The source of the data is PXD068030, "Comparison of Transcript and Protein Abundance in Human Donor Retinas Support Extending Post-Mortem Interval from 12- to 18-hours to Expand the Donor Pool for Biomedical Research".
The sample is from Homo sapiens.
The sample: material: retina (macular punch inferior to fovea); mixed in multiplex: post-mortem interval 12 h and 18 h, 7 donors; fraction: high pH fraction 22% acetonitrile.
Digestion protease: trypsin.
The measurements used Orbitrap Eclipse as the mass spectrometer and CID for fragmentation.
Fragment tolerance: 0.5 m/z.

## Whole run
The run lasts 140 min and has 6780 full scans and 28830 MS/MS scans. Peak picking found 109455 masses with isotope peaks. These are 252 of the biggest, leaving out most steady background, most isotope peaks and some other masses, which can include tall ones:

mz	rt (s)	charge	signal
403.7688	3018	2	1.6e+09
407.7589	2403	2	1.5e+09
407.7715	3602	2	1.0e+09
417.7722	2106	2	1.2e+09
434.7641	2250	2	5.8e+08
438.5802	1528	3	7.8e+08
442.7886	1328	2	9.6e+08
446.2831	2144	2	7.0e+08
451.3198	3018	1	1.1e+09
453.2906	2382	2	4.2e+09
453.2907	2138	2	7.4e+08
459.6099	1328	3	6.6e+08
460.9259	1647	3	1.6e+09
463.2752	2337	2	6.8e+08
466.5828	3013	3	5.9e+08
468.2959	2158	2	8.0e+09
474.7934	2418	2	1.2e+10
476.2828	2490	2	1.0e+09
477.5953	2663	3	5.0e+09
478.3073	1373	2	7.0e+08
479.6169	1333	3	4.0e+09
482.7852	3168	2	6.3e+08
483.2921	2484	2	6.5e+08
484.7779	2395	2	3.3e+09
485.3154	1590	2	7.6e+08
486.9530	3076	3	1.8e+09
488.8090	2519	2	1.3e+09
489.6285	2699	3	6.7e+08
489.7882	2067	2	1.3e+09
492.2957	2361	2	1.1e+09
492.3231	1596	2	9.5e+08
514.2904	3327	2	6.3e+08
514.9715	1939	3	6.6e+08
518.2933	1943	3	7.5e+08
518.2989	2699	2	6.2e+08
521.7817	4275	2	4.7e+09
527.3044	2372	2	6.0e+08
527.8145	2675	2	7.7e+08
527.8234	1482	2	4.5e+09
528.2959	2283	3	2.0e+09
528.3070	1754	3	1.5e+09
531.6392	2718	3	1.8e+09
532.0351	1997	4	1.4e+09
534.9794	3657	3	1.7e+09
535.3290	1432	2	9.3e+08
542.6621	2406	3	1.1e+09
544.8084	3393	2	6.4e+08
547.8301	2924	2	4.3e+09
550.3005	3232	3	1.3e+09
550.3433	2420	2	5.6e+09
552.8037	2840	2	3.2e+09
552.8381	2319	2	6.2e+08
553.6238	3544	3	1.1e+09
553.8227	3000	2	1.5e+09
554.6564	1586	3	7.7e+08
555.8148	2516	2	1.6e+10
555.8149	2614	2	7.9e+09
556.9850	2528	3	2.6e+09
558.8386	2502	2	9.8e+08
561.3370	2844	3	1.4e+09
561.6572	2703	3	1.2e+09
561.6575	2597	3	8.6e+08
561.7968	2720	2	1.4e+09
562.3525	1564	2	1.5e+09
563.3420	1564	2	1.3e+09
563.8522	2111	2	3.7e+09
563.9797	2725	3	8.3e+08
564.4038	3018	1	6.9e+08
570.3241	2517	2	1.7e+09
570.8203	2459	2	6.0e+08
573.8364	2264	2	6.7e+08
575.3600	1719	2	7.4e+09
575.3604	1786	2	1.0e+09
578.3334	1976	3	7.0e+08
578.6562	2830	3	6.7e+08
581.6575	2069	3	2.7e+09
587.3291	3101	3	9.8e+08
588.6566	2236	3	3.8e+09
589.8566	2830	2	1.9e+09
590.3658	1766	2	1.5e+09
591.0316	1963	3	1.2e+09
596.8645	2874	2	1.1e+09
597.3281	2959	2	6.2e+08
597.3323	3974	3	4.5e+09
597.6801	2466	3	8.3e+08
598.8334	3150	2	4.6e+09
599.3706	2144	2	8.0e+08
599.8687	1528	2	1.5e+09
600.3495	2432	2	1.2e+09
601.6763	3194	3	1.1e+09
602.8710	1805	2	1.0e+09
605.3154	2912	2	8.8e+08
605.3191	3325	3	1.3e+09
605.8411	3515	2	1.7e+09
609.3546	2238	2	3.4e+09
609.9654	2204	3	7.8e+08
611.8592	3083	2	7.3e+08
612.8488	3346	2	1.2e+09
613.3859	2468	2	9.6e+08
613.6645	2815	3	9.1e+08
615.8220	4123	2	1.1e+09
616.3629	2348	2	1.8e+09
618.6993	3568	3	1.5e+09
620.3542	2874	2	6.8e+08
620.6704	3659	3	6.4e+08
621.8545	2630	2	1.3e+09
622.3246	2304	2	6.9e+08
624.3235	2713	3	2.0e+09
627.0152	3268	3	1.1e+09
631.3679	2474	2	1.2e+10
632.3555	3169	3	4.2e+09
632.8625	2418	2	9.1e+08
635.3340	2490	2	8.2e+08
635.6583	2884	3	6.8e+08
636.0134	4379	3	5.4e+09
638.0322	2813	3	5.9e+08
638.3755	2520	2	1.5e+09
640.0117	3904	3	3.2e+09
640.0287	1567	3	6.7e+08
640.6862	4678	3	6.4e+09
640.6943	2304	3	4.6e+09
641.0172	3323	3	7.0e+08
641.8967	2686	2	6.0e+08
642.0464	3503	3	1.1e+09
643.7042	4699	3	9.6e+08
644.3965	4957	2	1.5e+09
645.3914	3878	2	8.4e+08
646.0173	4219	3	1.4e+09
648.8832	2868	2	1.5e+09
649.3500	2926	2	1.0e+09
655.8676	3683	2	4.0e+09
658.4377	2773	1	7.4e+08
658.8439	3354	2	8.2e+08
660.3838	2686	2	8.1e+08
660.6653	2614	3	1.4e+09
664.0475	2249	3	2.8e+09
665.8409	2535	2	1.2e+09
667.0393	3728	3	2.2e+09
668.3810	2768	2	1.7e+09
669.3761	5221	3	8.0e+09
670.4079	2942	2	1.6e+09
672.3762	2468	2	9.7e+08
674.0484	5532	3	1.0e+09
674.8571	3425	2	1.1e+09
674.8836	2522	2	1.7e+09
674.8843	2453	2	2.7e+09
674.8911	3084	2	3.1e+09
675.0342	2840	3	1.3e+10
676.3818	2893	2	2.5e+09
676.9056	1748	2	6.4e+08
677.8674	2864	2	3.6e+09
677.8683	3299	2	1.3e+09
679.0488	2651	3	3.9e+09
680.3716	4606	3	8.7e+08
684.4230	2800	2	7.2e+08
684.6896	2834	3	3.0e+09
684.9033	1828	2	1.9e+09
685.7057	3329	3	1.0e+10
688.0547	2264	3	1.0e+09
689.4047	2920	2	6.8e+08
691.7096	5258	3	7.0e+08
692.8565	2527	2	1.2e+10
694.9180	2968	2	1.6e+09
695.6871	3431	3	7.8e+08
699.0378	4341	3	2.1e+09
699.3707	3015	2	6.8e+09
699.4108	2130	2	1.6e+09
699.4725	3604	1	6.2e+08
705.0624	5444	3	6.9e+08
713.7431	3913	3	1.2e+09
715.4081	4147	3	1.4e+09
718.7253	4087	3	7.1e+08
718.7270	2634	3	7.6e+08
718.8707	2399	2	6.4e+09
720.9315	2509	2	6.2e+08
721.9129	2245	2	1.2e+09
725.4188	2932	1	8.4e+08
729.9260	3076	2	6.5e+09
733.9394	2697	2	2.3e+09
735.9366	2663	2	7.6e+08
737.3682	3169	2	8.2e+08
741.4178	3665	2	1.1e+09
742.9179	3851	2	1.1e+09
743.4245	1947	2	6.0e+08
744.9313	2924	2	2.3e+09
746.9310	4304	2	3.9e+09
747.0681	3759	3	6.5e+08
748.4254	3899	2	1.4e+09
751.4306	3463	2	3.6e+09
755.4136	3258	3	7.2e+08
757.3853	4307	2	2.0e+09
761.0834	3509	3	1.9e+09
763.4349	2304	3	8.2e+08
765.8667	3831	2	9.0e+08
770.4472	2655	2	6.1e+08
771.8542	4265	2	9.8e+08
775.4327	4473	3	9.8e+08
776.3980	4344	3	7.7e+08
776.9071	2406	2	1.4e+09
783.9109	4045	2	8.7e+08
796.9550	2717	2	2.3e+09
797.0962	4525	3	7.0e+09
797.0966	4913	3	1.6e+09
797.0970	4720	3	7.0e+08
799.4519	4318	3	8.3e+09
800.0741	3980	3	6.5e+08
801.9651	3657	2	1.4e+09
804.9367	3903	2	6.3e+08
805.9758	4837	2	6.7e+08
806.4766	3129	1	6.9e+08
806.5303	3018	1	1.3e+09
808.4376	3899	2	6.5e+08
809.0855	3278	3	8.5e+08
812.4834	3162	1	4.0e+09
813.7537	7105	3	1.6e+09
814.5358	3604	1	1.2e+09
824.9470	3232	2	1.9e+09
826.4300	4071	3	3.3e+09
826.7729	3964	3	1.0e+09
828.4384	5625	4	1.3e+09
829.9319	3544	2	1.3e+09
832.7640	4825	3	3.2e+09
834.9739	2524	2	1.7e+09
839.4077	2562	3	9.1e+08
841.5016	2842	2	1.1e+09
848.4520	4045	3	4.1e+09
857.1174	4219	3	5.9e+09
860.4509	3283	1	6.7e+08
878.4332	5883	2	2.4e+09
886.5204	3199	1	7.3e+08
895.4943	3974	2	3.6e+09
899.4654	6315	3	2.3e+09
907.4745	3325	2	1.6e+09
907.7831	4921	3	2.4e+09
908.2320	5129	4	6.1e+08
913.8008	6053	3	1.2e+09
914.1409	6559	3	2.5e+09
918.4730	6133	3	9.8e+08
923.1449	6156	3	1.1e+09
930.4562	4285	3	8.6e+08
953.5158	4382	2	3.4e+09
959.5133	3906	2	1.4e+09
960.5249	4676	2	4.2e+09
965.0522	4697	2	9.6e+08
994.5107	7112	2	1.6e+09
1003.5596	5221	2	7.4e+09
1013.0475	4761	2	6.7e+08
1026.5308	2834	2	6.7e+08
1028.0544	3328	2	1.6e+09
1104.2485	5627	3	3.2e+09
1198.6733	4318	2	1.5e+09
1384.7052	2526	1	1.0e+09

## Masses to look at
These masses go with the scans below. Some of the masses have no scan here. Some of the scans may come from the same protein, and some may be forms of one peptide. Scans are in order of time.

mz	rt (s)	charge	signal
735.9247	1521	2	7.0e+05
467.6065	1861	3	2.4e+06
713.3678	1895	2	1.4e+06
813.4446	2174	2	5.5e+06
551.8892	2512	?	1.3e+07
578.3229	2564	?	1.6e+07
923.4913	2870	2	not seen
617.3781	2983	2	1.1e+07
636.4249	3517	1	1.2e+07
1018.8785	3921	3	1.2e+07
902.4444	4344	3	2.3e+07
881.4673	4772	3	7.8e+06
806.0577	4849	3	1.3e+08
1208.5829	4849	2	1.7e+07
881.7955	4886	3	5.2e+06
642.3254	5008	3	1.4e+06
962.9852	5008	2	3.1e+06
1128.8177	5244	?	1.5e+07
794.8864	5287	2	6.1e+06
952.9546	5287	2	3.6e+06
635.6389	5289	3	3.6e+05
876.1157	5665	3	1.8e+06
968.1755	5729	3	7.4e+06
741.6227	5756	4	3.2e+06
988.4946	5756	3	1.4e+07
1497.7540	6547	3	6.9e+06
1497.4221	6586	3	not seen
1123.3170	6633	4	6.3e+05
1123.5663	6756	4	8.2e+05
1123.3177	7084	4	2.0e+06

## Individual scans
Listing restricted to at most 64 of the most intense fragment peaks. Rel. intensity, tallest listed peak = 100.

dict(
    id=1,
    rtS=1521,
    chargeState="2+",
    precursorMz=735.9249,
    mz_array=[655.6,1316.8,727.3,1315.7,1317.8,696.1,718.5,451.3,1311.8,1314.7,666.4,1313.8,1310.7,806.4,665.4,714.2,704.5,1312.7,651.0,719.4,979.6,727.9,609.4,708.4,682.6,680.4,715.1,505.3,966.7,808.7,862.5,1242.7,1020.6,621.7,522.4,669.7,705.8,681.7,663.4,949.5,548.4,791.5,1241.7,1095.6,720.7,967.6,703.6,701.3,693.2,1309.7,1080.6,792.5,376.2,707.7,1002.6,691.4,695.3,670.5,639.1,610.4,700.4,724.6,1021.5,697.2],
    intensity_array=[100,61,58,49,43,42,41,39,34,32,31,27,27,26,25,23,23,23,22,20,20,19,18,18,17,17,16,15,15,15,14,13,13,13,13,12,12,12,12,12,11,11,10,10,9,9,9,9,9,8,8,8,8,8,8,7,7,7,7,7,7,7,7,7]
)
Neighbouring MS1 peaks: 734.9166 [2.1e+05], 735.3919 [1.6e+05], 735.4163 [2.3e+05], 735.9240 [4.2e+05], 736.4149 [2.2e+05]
What each peak is: 451.3: y1+; 522.4: y2+; 609.4: y3+; 680.4: y4+; 808.7: y5+; 966.7: y7+; 1095.6: y8+; 548.4: y8++; 376.2: b1+; 505.3: b2+; 663.4: b4+; 791.5: b5+; 862.5: b6+; 949.5: b7+; 1020.6: b8+; 1002.6: b8-H2O+; 727.3: parent-H2O++; 610.4: y3+ isotope; 967.6: y7+ isotope; 1021.5: b8+ isotope
Rank 1: [TMTpro]-AESAQASAK[TMTpro] (confidence 99%)
Source protein: Guanylate-binding protein 1 (GBP1, P32455) (or a close relative)

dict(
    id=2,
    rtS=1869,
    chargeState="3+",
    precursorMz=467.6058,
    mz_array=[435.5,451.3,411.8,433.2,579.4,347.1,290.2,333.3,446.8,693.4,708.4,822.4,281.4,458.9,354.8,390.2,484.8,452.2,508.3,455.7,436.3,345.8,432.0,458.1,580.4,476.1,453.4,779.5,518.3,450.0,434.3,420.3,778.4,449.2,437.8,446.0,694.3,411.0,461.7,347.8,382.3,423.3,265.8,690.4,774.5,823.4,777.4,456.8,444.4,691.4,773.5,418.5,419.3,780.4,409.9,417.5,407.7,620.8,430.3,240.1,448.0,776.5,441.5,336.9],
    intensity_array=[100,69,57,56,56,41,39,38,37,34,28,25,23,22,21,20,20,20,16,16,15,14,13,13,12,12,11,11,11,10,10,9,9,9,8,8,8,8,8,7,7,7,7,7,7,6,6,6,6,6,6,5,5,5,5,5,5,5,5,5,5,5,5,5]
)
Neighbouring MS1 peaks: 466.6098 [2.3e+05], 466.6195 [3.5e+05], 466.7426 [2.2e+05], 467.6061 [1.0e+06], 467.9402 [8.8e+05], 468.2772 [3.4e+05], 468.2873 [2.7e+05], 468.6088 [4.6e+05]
What each peak is: 451.3: y1+; 693.4: y3+; 708.4: b4+; 354.8: b4++; 476.1: b6++; 433.2: y1-H2O+; 345.8: b4-H2O++; 694.3: y3+ isotope
Rank 1: [TMTpro]-M[Oxidation]QGALEK[TMTpro] (confidence 75%); or something else (confidence 25%)
Source protein: Coiled-coil domain-containing protein 150 (CCDC150, Q8NCX0), if the peptide is right

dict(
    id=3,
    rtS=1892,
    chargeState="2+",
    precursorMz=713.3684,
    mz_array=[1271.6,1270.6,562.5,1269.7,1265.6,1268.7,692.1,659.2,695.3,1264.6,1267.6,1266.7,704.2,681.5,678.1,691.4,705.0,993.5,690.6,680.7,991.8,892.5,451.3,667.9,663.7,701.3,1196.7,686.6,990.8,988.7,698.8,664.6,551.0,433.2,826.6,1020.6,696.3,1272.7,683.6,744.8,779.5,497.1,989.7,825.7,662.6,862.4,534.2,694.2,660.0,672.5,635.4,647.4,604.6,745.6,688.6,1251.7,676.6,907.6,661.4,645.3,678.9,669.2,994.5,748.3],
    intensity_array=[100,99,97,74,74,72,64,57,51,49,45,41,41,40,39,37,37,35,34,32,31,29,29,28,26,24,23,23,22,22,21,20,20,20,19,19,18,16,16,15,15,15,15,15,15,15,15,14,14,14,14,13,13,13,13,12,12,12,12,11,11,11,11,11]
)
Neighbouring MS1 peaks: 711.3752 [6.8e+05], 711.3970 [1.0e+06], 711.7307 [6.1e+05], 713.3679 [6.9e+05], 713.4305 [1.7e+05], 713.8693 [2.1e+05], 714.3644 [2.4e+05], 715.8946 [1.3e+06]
What each peak is: 534.2: y4+; 647.4: y5+; 748.3: y6+; 862.4: y7+; 993.5: y8+; 433.2: b1+; 678.1: b3+; 779.5: b4+; 892.5: b5+; 1020.6: b6+; 1251.7: b8+; 661.4: b3-NH3+; 704.2: parent-H2O++; 994.5: y8+ isotope
Rank 1: [TMTpro]-QMNTLQC[Carbamidomethyl]AR (confidence 90%)
Source protein: Solute carrier family 25 member 33 (SLC25A33, Q9BSK2)

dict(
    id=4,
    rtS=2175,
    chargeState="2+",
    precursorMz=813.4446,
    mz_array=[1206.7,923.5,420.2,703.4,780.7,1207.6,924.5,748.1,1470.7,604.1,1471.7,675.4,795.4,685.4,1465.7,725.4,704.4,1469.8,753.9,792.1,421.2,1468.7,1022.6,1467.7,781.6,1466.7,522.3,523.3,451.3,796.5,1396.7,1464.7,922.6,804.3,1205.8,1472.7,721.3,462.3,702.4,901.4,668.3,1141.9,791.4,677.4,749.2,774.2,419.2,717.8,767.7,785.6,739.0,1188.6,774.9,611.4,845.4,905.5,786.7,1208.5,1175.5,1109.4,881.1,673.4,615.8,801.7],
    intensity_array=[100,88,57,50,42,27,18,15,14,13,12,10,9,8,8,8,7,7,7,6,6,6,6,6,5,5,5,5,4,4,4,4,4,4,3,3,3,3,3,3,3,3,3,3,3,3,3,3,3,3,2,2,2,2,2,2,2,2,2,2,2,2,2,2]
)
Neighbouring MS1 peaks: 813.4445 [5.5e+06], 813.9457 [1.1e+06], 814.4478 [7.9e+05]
What each peak is: 451.3: y1+; 611.4: y2+; 668.3: y3+; 725.4: y4+; 923.5: y6+; 462.3: y6++; 1022.6: y7+; 1206.7: y9+; 604.1: y9++; 420.2: b1+; 703.4: b4+; 901.4: b6+; 1175.5: b9+; 905.5: y6-H2O+; 1188.6: y9-H2O+; 685.4: b4-H2O+; 675.4: a4+; 421.2: b1+ isotope; 704.4: b4+ isotope; 924.5: y6+ isotope; 1207.6: y9+ isotope
Rank 1: [TMTpro]-DPSVPTGGC[Carbamidomethyl]K[TMTpro] (confidence 99%)
Source protein: Aldehyde dehydrogenase family 16 member A1 (ALDH16A1, Q8IZ83)

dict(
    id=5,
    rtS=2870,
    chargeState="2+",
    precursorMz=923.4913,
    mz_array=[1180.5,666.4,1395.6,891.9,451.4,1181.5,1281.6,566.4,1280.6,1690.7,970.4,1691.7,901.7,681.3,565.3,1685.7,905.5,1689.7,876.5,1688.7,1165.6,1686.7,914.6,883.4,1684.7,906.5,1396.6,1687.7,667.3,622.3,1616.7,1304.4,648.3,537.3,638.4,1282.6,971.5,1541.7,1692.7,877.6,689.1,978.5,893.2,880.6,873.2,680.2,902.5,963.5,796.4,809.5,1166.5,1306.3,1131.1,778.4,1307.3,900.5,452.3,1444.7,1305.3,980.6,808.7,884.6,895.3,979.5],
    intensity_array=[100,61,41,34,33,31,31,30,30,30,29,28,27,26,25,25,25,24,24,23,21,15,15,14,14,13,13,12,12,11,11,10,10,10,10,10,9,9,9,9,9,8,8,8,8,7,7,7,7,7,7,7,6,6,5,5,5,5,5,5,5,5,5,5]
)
What each peak is: 451.4: y1+; 566.4: y2+; 681.3: y3+; 796.4: y4+; 883.4: y5+; 970.4: y6+; 1180.5: y8+; 1281.6: y9+; 1444.7: y10+; 565.3: b2+; 666.4: b3+; 876.5: b5+; 963.5: b6+; 1165.6: b8+; 1280.6: b9+; 1395.6: b10+; 778.4: y4-H2O+; 648.3: b3-H2O+; 537.3: a2+; 638.4: a3+; 914.6: parent-H2O++; 452.3: y1+ isotope; 667.3: b3+ isotope; 877.6: b5+ isotope; 971.5: y6+ isotope; 1166.5: b8+ isotope; 1181.5: y8+ isotope; 1282.6: y9+ isotope; 1396.6: b10+ isotope
Rank 1: [TMTpro]-PYTPISSDDDK[TMTpro] (confidence 99%)
Source protein: NADH-cytochrome b5 reductase 3 (CYB5R3, P00387)

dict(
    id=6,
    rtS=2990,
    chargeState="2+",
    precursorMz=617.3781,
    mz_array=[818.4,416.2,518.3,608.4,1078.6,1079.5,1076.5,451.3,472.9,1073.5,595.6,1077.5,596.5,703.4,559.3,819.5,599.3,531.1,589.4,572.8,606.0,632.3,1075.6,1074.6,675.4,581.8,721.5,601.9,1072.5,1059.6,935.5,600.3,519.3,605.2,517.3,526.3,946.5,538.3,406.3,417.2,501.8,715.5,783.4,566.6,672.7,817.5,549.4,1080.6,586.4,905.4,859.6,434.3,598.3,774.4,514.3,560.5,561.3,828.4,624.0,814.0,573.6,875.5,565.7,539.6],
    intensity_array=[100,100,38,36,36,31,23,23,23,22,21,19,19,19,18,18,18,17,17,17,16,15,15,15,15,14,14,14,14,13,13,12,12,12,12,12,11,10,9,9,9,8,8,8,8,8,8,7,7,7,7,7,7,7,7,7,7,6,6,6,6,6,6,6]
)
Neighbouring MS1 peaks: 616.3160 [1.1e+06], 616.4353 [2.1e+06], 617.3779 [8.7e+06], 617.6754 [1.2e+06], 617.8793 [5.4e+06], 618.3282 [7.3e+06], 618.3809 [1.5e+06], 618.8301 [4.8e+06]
What each peak is: 416.2: y4+; 531.1: y5+; 715.5: y7+; 828.4: y8+; 406.3: b1+; 519.3: b2+; 632.3: b3+; 703.4: b4+; 818.4: b5+; 875.5: b6+; 946.5: b7+; 1059.6: b8+; 514.3: y5-NH3+; 608.4: parent-H2O++; 417.2: y4+ isotope; 819.5: b5+ isotope
Rank 1: [TMTpro]-TILAN[Deamidated]GALR (confidence 98%)
Source protein: Translation initiation factor eIF2B subunit beta (EIF2B2, P49770)

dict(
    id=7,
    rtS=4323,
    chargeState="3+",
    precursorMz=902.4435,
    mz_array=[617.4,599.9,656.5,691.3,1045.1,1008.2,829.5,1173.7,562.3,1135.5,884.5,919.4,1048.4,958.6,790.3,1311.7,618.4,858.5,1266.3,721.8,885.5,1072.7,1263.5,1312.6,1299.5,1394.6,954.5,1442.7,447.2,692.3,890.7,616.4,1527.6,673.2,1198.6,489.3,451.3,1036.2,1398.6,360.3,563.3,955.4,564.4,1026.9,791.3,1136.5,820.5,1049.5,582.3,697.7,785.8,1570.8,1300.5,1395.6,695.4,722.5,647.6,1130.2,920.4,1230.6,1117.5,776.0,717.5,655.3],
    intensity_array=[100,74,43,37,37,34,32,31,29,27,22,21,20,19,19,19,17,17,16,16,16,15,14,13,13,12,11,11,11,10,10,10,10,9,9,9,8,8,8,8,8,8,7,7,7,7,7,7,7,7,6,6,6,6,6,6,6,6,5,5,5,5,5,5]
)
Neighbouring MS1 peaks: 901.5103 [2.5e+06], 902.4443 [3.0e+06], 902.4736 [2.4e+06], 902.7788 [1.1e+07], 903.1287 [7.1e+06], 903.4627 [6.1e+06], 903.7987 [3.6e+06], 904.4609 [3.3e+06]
What each peak is: 360.3: y4+; 447.2: y5+; 562.3: y6+; 691.3: y7+; 790.3: y8+; 919.4: y9+; 1048.4: y10+; 1135.5: y11+; 1263.5: y12+; 1394.6: y13+; 697.7: y13++; 1045.1: y19++; 489.3: b2+; 617.4: b3+; 1198.6: b8+; 599.9: b8++; 1311.7: b9+; 656.5: b9++; 1442.7: b10+; 1570.8: b11+; 785.8: b11++; 829.5: b12++; 958.6: b14++; 1008.2: b15++; 1072.7: b16++; 1130.2: b17++; 1173.7: b18++; 1230.6: b20++; 1266.3: b21++; 673.2: y7-H2O+; 1117.5: y11-H2O+; 1036.2: y19-H2O++; 954.5: b6-NH3+; 820.5: b12-H2O++; 563.3: y6+ isotope; 618.4: b3+ isotope; 692.3: y7+ isotope; 791.3: y8+ isotope; 920.4: y9+ isotope; 955.4: b6-NH3+ isotope; 1049.5: y10+ isotope; 1136.5: y11+ isotope; 1312.6: b9+ isotope; 1395.6: y13+ isotope
Rank 1: [TMTpro]-ALQPPC[Carbamidomethyl]NLLMQSEEVEDSGGAR (confidence 99%)
Source protein: Long-chain-fatty-acid--CoA ligase 6 (ACSL6, Q9UKU0)

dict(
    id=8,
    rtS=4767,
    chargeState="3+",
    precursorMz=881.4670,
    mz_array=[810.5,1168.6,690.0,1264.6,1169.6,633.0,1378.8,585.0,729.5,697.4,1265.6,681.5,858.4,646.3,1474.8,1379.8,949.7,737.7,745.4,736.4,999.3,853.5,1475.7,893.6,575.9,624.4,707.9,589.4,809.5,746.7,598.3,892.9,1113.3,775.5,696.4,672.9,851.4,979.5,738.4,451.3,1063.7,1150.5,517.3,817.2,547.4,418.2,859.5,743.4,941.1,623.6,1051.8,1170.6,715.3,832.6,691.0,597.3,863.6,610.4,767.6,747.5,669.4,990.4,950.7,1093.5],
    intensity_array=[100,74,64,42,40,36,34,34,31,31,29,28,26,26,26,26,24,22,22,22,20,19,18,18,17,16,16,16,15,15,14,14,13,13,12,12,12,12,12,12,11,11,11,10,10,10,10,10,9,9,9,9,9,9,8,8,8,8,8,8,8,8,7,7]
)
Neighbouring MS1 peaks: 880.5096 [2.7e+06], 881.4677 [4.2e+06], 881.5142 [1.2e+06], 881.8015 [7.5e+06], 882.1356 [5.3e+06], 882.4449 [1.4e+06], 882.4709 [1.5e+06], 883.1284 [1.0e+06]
What each peak is: 418.2: y3+; 517.3: y4+; 646.3: y5+; 745.4: y6+; 858.4: y7+; 1168.6: y10+; 585.0: y10++; 1378.8: y12+; 690.0: y12++; 775.5: y14++; 832.6: y15++; 589.4: b3+; 736.4: b4+; 851.4: b5+; 979.5: b6+; 1093.5: b7+; 1150.5: b8+; 1264.6: b9+; 1474.8: b11+; 892.9: b14++; 949.7: b15++; 999.3: b16++; 1063.7: b17++; 1113.3: b18++; 575.9: y10-H2O++ or b8++; 859.5: y7+ isotope; 1169.6: y10+ isotope; 1265.6: b9+ isotope; 1379.8: y12+ isotope; 1475.7: b11+ isotope
Rank 1: [TMTpro]-GQVFDQNGNPLPNVIVEVQDR (confidence 99%)
Source protein: Carboxypeptidase M (CPM, P14384)

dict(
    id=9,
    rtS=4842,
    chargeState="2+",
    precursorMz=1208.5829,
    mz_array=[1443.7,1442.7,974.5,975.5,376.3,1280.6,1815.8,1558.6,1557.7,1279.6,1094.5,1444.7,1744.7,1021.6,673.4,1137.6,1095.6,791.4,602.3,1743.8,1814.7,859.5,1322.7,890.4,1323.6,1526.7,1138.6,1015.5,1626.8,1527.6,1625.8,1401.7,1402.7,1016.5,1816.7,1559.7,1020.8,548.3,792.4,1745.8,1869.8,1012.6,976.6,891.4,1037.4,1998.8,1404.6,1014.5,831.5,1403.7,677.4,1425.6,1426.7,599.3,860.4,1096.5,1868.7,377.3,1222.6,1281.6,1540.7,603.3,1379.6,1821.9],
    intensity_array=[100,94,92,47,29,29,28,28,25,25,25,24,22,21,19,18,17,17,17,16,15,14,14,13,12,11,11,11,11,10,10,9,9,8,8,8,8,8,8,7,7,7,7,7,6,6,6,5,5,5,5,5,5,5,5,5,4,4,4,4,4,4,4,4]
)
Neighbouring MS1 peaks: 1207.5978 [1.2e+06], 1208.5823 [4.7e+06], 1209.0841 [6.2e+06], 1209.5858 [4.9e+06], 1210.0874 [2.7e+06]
What each peak is: 548.3: y4+; 677.4: y5+; 791.4: y6+; 890.4: y7+; 1037.4: y8+; 1094.5: y9+; 1222.6: y10+; 1279.6: y11+; 1442.7: y12+; 1557.7: y13+; 1743.8: y14+; 1814.7: y15+; 1020.8: y17++; 376.3: b1+; 602.3: b3+; 673.4: b4+; 859.5: b5+; 974.5: b6+; 1137.6: b7+; 1322.7: b9+; 1379.6: b10+; 1526.7: b11+; 1625.8: b12+; 1868.7: b14+; 1425.6: y12-NH3+; 1540.7: y13-NH3+; 831.5: a5+; 377.3: b1+ isotope; 603.3: b3+ isotope; 792.4: y6+ isotope; 860.4: b5+ isotope; 891.4: y7+ isotope; 975.5: b6+ isotope; 1095.6: y9+ isotope; 1138.6: b7+ isotope; 1323.6: b9+ isotope; 1426.7: y12-NH3+ isotope; 1443.7: y12+ isotope; 1527.6: b11+ isotope; 1558.6: y13+ isotope; 1626.8: b12+ isotope
Rank 1: [TMTpro]-APEAWDYGQGFVNEEMIR (confidence 99%)
Source protein: NADH-cytochrome b5 reductase 3 (CYB5R3, P00387)

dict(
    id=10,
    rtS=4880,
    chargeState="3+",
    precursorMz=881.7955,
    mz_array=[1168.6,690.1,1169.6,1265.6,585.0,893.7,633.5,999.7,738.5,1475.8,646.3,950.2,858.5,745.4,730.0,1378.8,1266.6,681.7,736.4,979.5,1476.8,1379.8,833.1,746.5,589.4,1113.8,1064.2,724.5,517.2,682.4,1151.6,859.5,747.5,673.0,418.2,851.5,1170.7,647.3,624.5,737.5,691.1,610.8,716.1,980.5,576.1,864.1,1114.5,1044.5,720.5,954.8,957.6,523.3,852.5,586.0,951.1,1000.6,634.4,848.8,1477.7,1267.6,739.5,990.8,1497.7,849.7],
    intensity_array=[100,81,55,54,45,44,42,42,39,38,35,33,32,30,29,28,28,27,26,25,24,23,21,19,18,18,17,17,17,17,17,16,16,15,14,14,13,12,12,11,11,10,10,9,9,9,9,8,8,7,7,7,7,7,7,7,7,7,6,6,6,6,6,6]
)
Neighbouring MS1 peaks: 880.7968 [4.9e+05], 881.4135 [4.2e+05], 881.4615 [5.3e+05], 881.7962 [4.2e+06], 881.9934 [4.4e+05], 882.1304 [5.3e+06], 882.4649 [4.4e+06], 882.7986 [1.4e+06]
Against scan 8, this peptide measures about 0.99 Da heavier. Shared peaks include scan 8's y4+, y5+, y6+, y7+, y10+, y10++, y12+ and y12++.
What each peak is: 418.2: y3+; 517.2: y4+; 646.3: y5+; 745.4: y6+; 858.5: y7+; 957.6: y8+; 1168.6: y10+; 585.0: y10++; 1378.8: y12+; 690.1: y12++; 833.1: y15++; 954.8: y17++; 589.4: b3+; 736.4: b4+; 851.5: b5+; 979.5: b6+; 1151.6: b8+; 1265.6: b9+; 681.7: b10++; 1475.8: b11+; 738.5: b11++; 893.7: b14++; 950.2: b15++; 999.7: b16++; 1064.2: b17++; 1113.8: b18++; 673.0: b10-H2O++; 990.8: b16-H2O++; 647.3: y5+ isotope; 737.5: b4+ isotope; 746.5: y6+ isotope; 852.5: b5+ isotope; 859.5: y7+ isotope; 980.5: b6+ isotope; 1169.6: y10+ isotope; 1266.6: b9+ isotope; 1379.8: y12+ isotope; 1476.8: b11+ isotope
Rank 1: [TMTpro]-GQVFDQN[Deamidated]GNPLPNVIVEVQDR (confidence 50%); or [TMTpro]-GQVFDQNGN[Deamidated]PLPNVIVEVQDR (confidence 45%)
Source protein: Carboxypeptidase M (CPM, P14384)

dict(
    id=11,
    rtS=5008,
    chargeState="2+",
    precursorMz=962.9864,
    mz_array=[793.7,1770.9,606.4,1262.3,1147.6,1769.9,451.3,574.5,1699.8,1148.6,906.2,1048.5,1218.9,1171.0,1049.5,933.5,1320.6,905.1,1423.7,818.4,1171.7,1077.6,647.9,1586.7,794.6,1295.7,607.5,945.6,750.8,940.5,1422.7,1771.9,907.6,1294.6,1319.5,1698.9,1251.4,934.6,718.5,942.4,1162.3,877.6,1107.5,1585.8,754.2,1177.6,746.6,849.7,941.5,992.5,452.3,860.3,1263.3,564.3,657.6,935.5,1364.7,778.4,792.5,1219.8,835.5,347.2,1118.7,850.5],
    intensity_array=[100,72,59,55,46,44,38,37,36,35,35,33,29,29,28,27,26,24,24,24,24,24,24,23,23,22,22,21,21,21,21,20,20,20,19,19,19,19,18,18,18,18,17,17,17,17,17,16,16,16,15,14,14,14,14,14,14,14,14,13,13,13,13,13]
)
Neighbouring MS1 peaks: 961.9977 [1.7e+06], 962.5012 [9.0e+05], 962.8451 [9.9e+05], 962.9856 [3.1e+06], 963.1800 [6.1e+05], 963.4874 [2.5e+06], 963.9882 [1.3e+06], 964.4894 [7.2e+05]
What each peak is: 778.4: y6+; 877.6: y7+; 992.5: y8+; 1107.5: y9+; 1319.5: y11+; 606.4: b3+; 818.4: b5+; 933.5: b6+; 1048.5: b7+; 1147.6: b8+; 1294.6: b9+; 1422.7: b10+; 1585.8: b11+; 1698.9: b12+; 1769.9: b13+; 607.5: b3+ isotope; 934.6: b6+ isotope; 1148.6: b8+ isotope
Rank 1: [TMTpro]-SLTPDDDVFQYLAH (confidence 99%)
Source protein: Carboxypeptidase M (CPM, P14384)

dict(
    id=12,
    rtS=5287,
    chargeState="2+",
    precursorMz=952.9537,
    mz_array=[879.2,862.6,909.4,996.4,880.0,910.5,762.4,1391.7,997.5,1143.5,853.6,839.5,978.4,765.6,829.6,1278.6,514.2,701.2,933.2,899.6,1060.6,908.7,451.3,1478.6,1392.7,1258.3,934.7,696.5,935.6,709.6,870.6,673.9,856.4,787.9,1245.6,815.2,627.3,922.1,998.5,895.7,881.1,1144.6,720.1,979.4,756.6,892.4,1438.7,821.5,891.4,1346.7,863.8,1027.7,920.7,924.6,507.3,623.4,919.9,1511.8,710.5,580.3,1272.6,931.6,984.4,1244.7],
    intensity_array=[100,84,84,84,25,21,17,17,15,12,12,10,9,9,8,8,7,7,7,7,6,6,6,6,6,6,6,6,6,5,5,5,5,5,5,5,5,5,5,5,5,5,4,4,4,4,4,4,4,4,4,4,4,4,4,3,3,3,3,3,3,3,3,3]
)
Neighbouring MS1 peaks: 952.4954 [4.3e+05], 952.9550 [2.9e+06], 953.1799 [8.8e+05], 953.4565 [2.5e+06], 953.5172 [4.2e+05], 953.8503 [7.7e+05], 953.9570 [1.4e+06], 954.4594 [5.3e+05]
What each peak is: 514.2: y4+; 627.3: y5+; 996.4: y10+; 1143.5: y11+; 762.4: b5+; 1278.6: b11+; 1391.7: b12+; 1478.6: b13+; 892.4: y9-NH3+; 909.4: y9+ or b6+; 978.4: b7-H2O+ or y10-H2O+; 997.5: y10+ isotope; 1144.6: y11+ isotope; 1392.7: b12+ isotope
Rank 1: [TMTpro]-DGDGIFSPGGAISNMY (confidence 90%)
Source protein: Glutamate decarboxylase 1 (GAD1, Q99259)

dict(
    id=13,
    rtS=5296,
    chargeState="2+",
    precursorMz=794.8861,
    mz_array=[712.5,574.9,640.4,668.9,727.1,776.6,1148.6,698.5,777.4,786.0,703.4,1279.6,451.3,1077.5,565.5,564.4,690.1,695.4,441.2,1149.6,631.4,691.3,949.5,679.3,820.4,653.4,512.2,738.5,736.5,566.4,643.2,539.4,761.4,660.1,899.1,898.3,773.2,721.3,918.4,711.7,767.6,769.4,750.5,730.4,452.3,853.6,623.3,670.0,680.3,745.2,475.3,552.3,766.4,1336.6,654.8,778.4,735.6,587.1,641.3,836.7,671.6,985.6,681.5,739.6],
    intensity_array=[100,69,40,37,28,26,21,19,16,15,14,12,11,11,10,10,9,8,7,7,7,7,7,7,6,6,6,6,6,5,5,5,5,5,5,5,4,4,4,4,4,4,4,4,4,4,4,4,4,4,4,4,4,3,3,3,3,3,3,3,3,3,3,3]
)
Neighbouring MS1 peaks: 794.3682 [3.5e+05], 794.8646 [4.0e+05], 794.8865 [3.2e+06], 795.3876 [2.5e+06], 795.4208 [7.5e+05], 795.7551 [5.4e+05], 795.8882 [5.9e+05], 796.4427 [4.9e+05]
What each peak is: 441.2: y4+; 512.2: y5+; 640.4: y6+; 769.4: y7+; 898.3: y8+; 820.4: b4+; 949.5: b5+; 1077.5: b6+; 1148.6: b7+; 1279.6: b8+; 1336.6: b9+; 623.3: y6-NH3+; 786.0: parent-H2O++; 641.3: y6+ isotope; 1149.6: b7+ isotope
Rank 1: [TMTpro]-SWIEEQAMGSF (confidence 99%)
Source protein: Cytosol aminopeptidase (LAP3, P28838)

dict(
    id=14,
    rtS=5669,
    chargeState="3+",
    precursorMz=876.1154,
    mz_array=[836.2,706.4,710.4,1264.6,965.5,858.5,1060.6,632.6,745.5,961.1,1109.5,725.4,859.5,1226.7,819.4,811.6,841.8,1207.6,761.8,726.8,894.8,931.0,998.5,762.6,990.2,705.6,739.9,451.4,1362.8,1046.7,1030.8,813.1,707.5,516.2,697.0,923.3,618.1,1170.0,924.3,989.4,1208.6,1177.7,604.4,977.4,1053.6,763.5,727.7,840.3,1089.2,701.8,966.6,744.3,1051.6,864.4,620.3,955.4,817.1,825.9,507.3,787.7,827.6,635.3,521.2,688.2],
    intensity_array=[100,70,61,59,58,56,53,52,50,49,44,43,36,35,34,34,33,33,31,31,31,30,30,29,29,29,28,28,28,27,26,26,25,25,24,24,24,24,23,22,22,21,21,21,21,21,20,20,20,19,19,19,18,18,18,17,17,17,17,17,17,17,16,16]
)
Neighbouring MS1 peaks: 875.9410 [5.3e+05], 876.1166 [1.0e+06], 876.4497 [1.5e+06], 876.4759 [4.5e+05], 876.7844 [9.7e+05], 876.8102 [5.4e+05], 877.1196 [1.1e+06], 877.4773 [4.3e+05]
What each peak is: 516.2: y4+; 1207.6: y10+; 1264.6: y11+; 632.6: y11++; 697.0: y12++; 725.4: y13++; 745.5: b4+; 858.5: b5+; 1030.8: b7+; 1177.7: b8+; 1362.8: b10+; 710.4: b11++; 1170.0: b19++; 1226.7: b20++; 965.5: b16-H2O++; 604.4: a3+ or y10++; 859.5: b5+ isotope; 1208.6: y10+ isotope
Rank 1: [TMTpro]-DVIILGDFGQGPDSNDYDILR (confidence 90%)
Source protein: Endonuclease/exonuclease/phosphatase family domain-containing protein 1 (EEPD1, Q7L9B9)

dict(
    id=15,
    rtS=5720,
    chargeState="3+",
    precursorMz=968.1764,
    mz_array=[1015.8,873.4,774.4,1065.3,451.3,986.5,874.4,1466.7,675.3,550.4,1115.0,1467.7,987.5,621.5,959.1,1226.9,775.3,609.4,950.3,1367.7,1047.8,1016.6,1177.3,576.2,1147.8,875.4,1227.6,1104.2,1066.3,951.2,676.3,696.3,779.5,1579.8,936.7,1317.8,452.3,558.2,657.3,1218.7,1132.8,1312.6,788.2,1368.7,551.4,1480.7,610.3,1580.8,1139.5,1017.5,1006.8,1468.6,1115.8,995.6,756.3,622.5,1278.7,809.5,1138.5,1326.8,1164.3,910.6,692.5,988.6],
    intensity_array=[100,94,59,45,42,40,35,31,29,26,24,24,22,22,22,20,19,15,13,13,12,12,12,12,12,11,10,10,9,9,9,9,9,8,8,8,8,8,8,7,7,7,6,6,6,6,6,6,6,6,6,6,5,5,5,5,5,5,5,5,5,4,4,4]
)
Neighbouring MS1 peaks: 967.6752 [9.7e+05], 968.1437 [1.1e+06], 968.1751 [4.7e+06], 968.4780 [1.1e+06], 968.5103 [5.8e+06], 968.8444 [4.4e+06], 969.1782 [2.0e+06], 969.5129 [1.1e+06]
What each peak is: no assignments
Rank 1: no reliable match

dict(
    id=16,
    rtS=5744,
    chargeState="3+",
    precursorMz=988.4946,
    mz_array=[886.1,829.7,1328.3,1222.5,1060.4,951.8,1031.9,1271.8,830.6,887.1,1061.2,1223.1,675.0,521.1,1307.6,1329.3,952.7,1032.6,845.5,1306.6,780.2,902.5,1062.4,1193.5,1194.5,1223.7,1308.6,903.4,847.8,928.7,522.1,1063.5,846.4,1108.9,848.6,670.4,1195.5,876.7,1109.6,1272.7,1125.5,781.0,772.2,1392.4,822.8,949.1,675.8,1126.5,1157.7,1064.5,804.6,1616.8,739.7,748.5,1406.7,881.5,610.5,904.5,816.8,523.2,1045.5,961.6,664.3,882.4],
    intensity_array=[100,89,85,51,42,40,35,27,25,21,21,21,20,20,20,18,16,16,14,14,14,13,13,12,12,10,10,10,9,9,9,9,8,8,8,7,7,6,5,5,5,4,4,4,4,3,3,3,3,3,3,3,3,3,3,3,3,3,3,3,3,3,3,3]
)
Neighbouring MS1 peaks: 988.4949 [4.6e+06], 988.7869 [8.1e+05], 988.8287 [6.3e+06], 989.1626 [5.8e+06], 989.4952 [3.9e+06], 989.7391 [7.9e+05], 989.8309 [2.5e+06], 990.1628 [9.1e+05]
What each peak is: 748.5: y6+; 845.5: y7+; 902.5: y8+; 1193.5: y10+; 1306.6: y11+; 670.4: b3+; 961.6: b6+; 610.5: b8++; 675.0: b9++; 780.2: b11++; 829.7: b12++; 886.1: b13++; 951.8: b14++; 1031.9: b15++; 1060.4: b16++; 1108.9: b17++; 1045.5: y9-NH3+; 846.4: y7+ isotope
Rank 1: [TMTpro]-DHLPPPEEEPLVLMC[Carbamidomethyl]GPPPMIQY (confidence 99%)
Source protein: NADH-cytochrome b5 reductase 3 (CYB5R3, P00387)

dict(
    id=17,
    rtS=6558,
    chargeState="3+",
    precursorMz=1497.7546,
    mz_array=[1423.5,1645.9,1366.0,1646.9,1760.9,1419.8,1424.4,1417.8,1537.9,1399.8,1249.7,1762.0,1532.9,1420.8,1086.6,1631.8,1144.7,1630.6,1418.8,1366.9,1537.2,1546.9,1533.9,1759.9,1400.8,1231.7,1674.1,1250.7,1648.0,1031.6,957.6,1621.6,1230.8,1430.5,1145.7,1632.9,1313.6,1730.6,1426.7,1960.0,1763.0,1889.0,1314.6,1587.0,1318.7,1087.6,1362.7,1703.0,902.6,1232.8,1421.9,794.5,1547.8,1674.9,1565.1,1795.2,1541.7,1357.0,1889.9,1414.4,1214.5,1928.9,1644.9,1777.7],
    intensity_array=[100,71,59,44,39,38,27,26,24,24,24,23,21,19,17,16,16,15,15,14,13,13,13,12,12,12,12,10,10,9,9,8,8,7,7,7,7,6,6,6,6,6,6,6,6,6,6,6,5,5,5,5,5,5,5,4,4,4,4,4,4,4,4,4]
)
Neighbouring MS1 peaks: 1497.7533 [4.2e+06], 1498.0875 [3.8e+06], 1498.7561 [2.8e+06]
What each peak is: 794.5: y4+; 957.6: y5+; 1086.6: y6+; 1249.7: y7+; 1362.7: y8+; 1419.8: y9+; 1532.9: y10+; 1759.9: y13+; 1889.0: y14+; 1960.0: y15+; 1423.5: y24++; 1537.2: y26++; 1587.0: y27++; 1630.6: y28++; 1674.1: y29++; 1730.6: y30++; 1795.2: y31++; 902.6: b5+; 1031.6: b6+; 1144.7: b7+; 1231.7: b8+; 1318.7: b9+; 1417.8: b10+; 1546.9: b11+; 1645.9: b12+; 1760.9: b13+; 1230.8: b20++; 1621.6: b29++; 1414.4: y24-H2O++; 1399.8: b10-H2O+; 1366.0: y23++ or b23++; 1087.6: y6+ isotope; 1145.7: b7+ isotope; 1232.8: b8+ isotope; 1250.7: y7+ isotope; 1418.8: b10+ isotope; 1420.8: y9+ isotope; 1533.9: y10+ isotope; 1547.8: b11+ isotope; 1646.9: b12+ isotope; 1762.0: b13+ isotope; 1889.9: y14+ isotope
Rank 1: [TMTpro]-QIQDLELSSVEVDPC[Carbamidomethyl]GDAQAAAEGAVLGLYEYDDLK[TMTpro] selected as M+1 (confidence 95%)
Source protein: Cytosol aminopeptidase (LAP3, P28838)

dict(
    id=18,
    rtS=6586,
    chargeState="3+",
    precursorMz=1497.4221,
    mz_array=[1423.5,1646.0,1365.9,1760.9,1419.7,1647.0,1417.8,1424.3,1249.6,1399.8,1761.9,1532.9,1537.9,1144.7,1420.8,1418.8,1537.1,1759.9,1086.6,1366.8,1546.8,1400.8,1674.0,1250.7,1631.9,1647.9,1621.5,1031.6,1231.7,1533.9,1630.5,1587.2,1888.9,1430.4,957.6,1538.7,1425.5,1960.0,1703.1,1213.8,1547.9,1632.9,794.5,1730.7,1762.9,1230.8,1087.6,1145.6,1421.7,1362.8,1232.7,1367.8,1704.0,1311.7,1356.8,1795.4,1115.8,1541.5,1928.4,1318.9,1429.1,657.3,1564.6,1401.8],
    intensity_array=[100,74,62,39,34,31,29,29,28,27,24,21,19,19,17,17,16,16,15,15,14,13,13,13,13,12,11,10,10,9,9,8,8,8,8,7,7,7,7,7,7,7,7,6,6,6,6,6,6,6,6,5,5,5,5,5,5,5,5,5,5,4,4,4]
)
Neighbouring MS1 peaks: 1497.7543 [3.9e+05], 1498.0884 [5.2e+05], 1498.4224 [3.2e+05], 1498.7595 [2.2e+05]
What each peak is: 794.5: y4+; 957.6: y5+; 1086.6: y6+; 1249.6: y7+; 1362.8: y8+; 1419.7: y9+; 1532.9: y10+; 1631.9: y11+; 1759.9: y13+; 1888.9: y14+; 1960.0: y15+; 1115.8: y18++; 1365.9: y23++; 1423.5: y24++; 1537.1: y26++; 1587.2: y27++; 1630.5: y28++; 1674.0: y29++; 1031.6: b6+; 1144.7: b7+; 1231.7: b8+; 1417.8: b10+; 1546.8: b11+; 1646.0: b12+; 1760.9: b13+; 1230.8: b20++; 1430.4: b25++; 1621.5: b29++; 1356.8: y23-H2O++; 1399.8: b10-H2O+; 1087.6: y6+ isotope; 1145.6: b7+ isotope; 1250.7: y7+ isotope; 1418.8: b10+ isotope; 1420.8: y9+ isotope; 1533.9: y10+ isotope; 1547.9: b11+ isotope; 1632.9: y11+ isotope; 1647.0: b12+ isotope; 1761.9: b13+ isotope
Rank 1: [TMTpro]-QIQDLELSSVEVDPC[Carbamidomethyl]GDAQAAAEGAVLGLYEYDDLK[TMTpro] (confidence 99%)
Source protein: Cytosol aminopeptidase (LAP3, P28838)

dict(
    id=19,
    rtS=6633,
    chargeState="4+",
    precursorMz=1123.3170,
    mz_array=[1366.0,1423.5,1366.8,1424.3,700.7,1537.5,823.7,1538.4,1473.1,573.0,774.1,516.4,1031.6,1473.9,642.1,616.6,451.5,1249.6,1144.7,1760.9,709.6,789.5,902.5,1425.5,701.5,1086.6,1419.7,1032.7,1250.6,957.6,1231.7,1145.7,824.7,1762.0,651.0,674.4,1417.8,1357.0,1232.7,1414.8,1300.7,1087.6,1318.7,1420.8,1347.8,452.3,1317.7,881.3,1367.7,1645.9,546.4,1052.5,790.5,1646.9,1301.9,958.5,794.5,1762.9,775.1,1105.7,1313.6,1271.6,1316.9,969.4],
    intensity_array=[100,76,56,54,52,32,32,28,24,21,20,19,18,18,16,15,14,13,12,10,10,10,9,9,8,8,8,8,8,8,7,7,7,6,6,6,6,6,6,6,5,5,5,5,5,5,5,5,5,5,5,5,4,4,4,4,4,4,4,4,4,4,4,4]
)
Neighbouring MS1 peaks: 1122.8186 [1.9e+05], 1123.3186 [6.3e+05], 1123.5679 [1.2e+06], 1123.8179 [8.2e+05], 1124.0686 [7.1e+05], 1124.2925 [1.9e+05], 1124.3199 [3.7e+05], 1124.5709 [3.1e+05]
Same neutral mass as scan 18, in a different charge state. The peaks in common include scan 18's y4+, y5+, y6+, y7+, y9+, y23++, y24++ and y26++.
What each peak is: 451.5: y1+; 794.5: y4+; 957.6: y5+; 1086.6: y6+; 1249.6: y7+; 1419.7: y9+; 1366.0: y23++; 1423.5: y24++; 1473.1: y25++; 1537.5: y26++; 674.4: b3+; 789.5: b4+; 902.5: b5+; 1031.6: b6+; 516.4: b6++; 1144.7: b7+; 573.0: b7++; 1231.7: b8+; 1318.7: b9+; 1417.8: b10+; 709.6: b10++; 774.1: b11++; 1645.9: b12+; 823.7: b12++; 1760.9: b13+; 1300.7: b9-H2O+; 616.6: b8++ or y7-H2O++; 452.3: y1+ isotope; 790.5: b4+ isotope; 958.5: y5+ isotope; 1032.7: b6+ isotope; 1087.6: y6+ isotope; 1145.7: b7+ isotope; 1250.6: y7+ isotope; 1420.8: y9+ isotope; 1646.9: b12+ isotope; 1762.0: b13+ isotope
Rank 1: [TMTpro]-QIQDLELSSVEVDPC[Carbamidomethyl]GDAQAAAEGAVLGLYEYDDLK[TMTpro] (confidence 99%)
Source protein: Cytosol aminopeptidase (LAP3, P28838)

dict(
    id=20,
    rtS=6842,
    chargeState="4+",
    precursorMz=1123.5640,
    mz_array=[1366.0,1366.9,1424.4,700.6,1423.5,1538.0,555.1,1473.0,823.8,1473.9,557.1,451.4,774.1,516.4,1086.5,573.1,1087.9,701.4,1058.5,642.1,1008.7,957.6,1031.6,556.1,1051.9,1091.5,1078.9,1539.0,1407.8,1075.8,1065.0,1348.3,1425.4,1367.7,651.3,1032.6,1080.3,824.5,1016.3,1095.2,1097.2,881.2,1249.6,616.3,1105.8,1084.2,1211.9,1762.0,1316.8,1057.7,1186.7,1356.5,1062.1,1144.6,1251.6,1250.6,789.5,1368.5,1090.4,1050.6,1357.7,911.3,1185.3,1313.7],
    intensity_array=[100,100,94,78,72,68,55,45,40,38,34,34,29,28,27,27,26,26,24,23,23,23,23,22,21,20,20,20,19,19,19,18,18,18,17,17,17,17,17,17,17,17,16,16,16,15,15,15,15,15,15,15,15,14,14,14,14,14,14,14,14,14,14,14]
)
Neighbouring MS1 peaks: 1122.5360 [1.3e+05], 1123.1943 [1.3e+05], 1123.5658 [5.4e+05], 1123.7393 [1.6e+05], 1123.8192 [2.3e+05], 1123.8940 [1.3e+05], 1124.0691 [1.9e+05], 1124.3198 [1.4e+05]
What each peak is: 451.4: y1+; 957.6: y5+; 1086.5: y6+; 1249.6: y7+; 1016.3: y16++; 1366.0: y23++; 1423.5: y24++; 1473.0: y25++; 1538.0: y26++; 789.5: b4+; 1031.6: b6+; 1144.6: b7+; 823.8: b12++; 1186.7: b19-H2O++; 1032.6: b6+ isotope; 1250.6: y7+ isotope
Rank 1: [TMTpro]-QIQDLELSSVEVDPC[Carbamidomethyl]GDAQ[Deamidated]AAAEGAVLGLYEYDDLK[TMTpro] (confidence 35%); or [TMTpro]-QIQDLELSSVEVDPC[Carbamidomethyl]GDAQAAAEGAVLGLYEYDDLK[TMTpro] selected as M+1 (confidence 30%); or something else (confidence 35%)
Source protein: Cytosol aminopeptidase (LAP3, P28838), if the peptide is right

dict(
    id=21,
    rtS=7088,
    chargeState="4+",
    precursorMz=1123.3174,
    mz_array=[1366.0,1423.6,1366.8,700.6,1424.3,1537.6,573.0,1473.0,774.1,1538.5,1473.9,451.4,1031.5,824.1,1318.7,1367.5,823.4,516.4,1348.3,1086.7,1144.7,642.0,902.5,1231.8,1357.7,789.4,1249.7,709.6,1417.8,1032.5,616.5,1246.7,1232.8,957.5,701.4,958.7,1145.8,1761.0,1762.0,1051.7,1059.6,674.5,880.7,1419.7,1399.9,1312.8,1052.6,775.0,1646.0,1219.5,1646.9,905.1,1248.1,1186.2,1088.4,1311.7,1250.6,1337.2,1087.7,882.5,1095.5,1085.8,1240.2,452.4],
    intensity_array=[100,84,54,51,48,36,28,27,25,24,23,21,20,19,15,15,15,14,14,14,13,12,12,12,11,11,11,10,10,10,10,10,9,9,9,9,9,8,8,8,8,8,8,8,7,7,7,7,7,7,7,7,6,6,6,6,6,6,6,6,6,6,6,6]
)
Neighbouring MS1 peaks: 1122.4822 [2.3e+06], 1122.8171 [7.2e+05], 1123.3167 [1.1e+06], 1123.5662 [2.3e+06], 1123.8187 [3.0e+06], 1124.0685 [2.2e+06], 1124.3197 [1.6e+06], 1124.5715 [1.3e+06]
Same precursor as scan 19, but 8 min later. Shared peaks include scan 19's y1+, y5+, y6+, y7+, y9+, y24++, y25++ and y26++.
What each peak is: 451.4: y1+; 957.5: y5+; 1086.7: y6+; 1249.7: y7+; 1419.7: y9+; 880.7: y13++; 1051.7: y17++; 1423.6: y24++; 1473.0: y25++; 1537.6: y26++; 674.5: b3+; 789.4: b4+; 902.5: b5+; 1031.5: b6+; 516.4: b6++; 1144.7: b7+; 573.0: b7++; 1231.8: b8+; 1318.7: b9+; 1417.8: b10+; 709.6: b10++; 774.1: b11++; 1646.0: b12+; 1761.0: b13+; 1095.5: b17++; 1399.9: b10-H2O+; 1186.2: b19-H2O++; 616.5: b8++ or y7-H2O++; 1366.0: y23++ or b23++; 452.4: y1+ isotope; 1032.5: b6+ isotope; 1087.7: y6+ isotope; 1145.8: b7+ isotope; 1232.8: b8+ isotope; 1250.6: y7+ isotope; 1646.9: b12+ isotope; 1762.0: b13+ isotope
Rank 1: [TMTpro]-QIQDLELSSVEVDPC[Carbamidomethyl]GDAQAAAEGAVLGLYEYDDLK[TMTpro] (confidence 99%)
Source protein: Cytosol aminopeptidase (LAP3, P28838)

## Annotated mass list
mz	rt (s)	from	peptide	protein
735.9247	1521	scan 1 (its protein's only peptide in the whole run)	[TMTpro]-AESAQASAK[TMTpro]	GBP1 (or a close relative) (rests on one peptide)
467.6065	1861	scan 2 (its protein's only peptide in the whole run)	[TMTpro]-M[Oxidation]QGALEK[TMTpro] (uncertain)	CCDC150, if the peptide is right (rests on one peptide)
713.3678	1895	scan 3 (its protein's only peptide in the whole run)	[TMTpro]-QMNTLQC[Carbamidomethyl]AR	SLC25A33 (rests on one peptide)
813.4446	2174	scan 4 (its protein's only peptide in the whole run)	[TMTpro]-DPSVPTGGC[Carbamidomethyl]K[TMTpro]	ALDH16A1 (rests on one peptide)
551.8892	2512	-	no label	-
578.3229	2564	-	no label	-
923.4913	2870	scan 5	[TMTpro]-PYTPISSDDDK[TMTpro]	CYB5R3
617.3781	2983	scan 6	[TMTpro]-TILAN[Deamidated]GALR	EIF2B2
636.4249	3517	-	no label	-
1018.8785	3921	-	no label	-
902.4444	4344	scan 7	[TMTpro]-ALQPPC[Carbamidomethyl]NLLMQSEEVEDSGGAR	ACSL6
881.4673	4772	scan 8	[TMTpro]-GQVFDQNGNPLPNVIVEVQDR	CPM
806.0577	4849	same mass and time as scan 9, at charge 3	[TMTpro]-APEAWDYGQGFVNEEMIR	CYB5R3
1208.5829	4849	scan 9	[TMTpro]-APEAWDYGQGFVNEEMIR	CYB5R3
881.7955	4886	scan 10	[TMTpro]-GQVFDQN[Deamidated]GNPLPNVIVEVQDR (site uncertain)	CPM
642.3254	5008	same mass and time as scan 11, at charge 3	[TMTpro]-SLTPDDDVFQYLAH	CPM
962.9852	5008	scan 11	[TMTpro]-SLTPDDDVFQYLAH	CPM
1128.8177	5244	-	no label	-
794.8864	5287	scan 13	[TMTpro]-SWIEEQAMGSF	LAP3
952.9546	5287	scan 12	[TMTpro]-DGDGIFSPGGAISNMY	GAD1
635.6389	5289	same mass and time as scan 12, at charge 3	[TMTpro]-DGDGIFSPGGAISNMY	GAD1
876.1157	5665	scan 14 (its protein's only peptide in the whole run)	[TMTpro]-DVIILGDFGQGPDSNDYDILR	EEPD1 (rests on one peptide)
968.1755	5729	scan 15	no label	-
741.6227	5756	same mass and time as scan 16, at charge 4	[TMTpro]-DHLPPPEEEPLVLMC[Carbamidomethyl]GPPPMIQY	CYB5R3
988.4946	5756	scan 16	[TMTpro]-DHLPPPEEEPLVLMC[Carbamidomethyl]GPPPMIQY	CYB5R3
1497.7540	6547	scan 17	[TMTpro]-QIQDLELSSVEVDPC[Carbamidomethyl]GDAQAAAEGAVLGLYEYDDLK[TMTpro] selected as M+1	LAP3
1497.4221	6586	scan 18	[TMTpro]-QIQDLELSSVEVDPC[Carbamidomethyl]GDAQAAAEGAVLGLYEYDDLK[TMTpro]	LAP3
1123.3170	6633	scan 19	[TMTpro]-QIQDLELSSVEVDPC[Carbamidomethyl]GDAQAAAEGAVLGLYEYDDLK[TMTpro]	LAP3
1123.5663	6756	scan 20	[TMTpro]-QIQDLELSSVEVDPC[Carbamidomethyl]GDAQ[Deamidated]AAAEGAVLGLYEYDDLK[TMTpro] (only a guess)	LAP3, if the peptide is right
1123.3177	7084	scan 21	[TMTpro]-QIQDLELSSVEVDPC[Carbamidomethyl]GDAQAAAEGAVLGLYEYDDLK[TMTpro]	LAP3

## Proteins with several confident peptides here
- Scans 5, 9 and 16: 3 peptides of NADH-cytochrome b5 reductase 3 (CYB5R3, P00387). These scans cover residues 93-103 and 242-282 of its 301 residues.
- Scans 8, 10 and 11: 2 peptides of Carboxypeptidase M (CPM, P14384). These scans cover residues 214-227 and 317-337 of its 443 residues.
- Scans 13, 17, 18, 19 and 21: 2 peptides of Cytosol aminopeptidase (LAP3, P28838). These scans cover residues 131-166 and 238-248 of its 519 residues. Scan 20 may belong here too.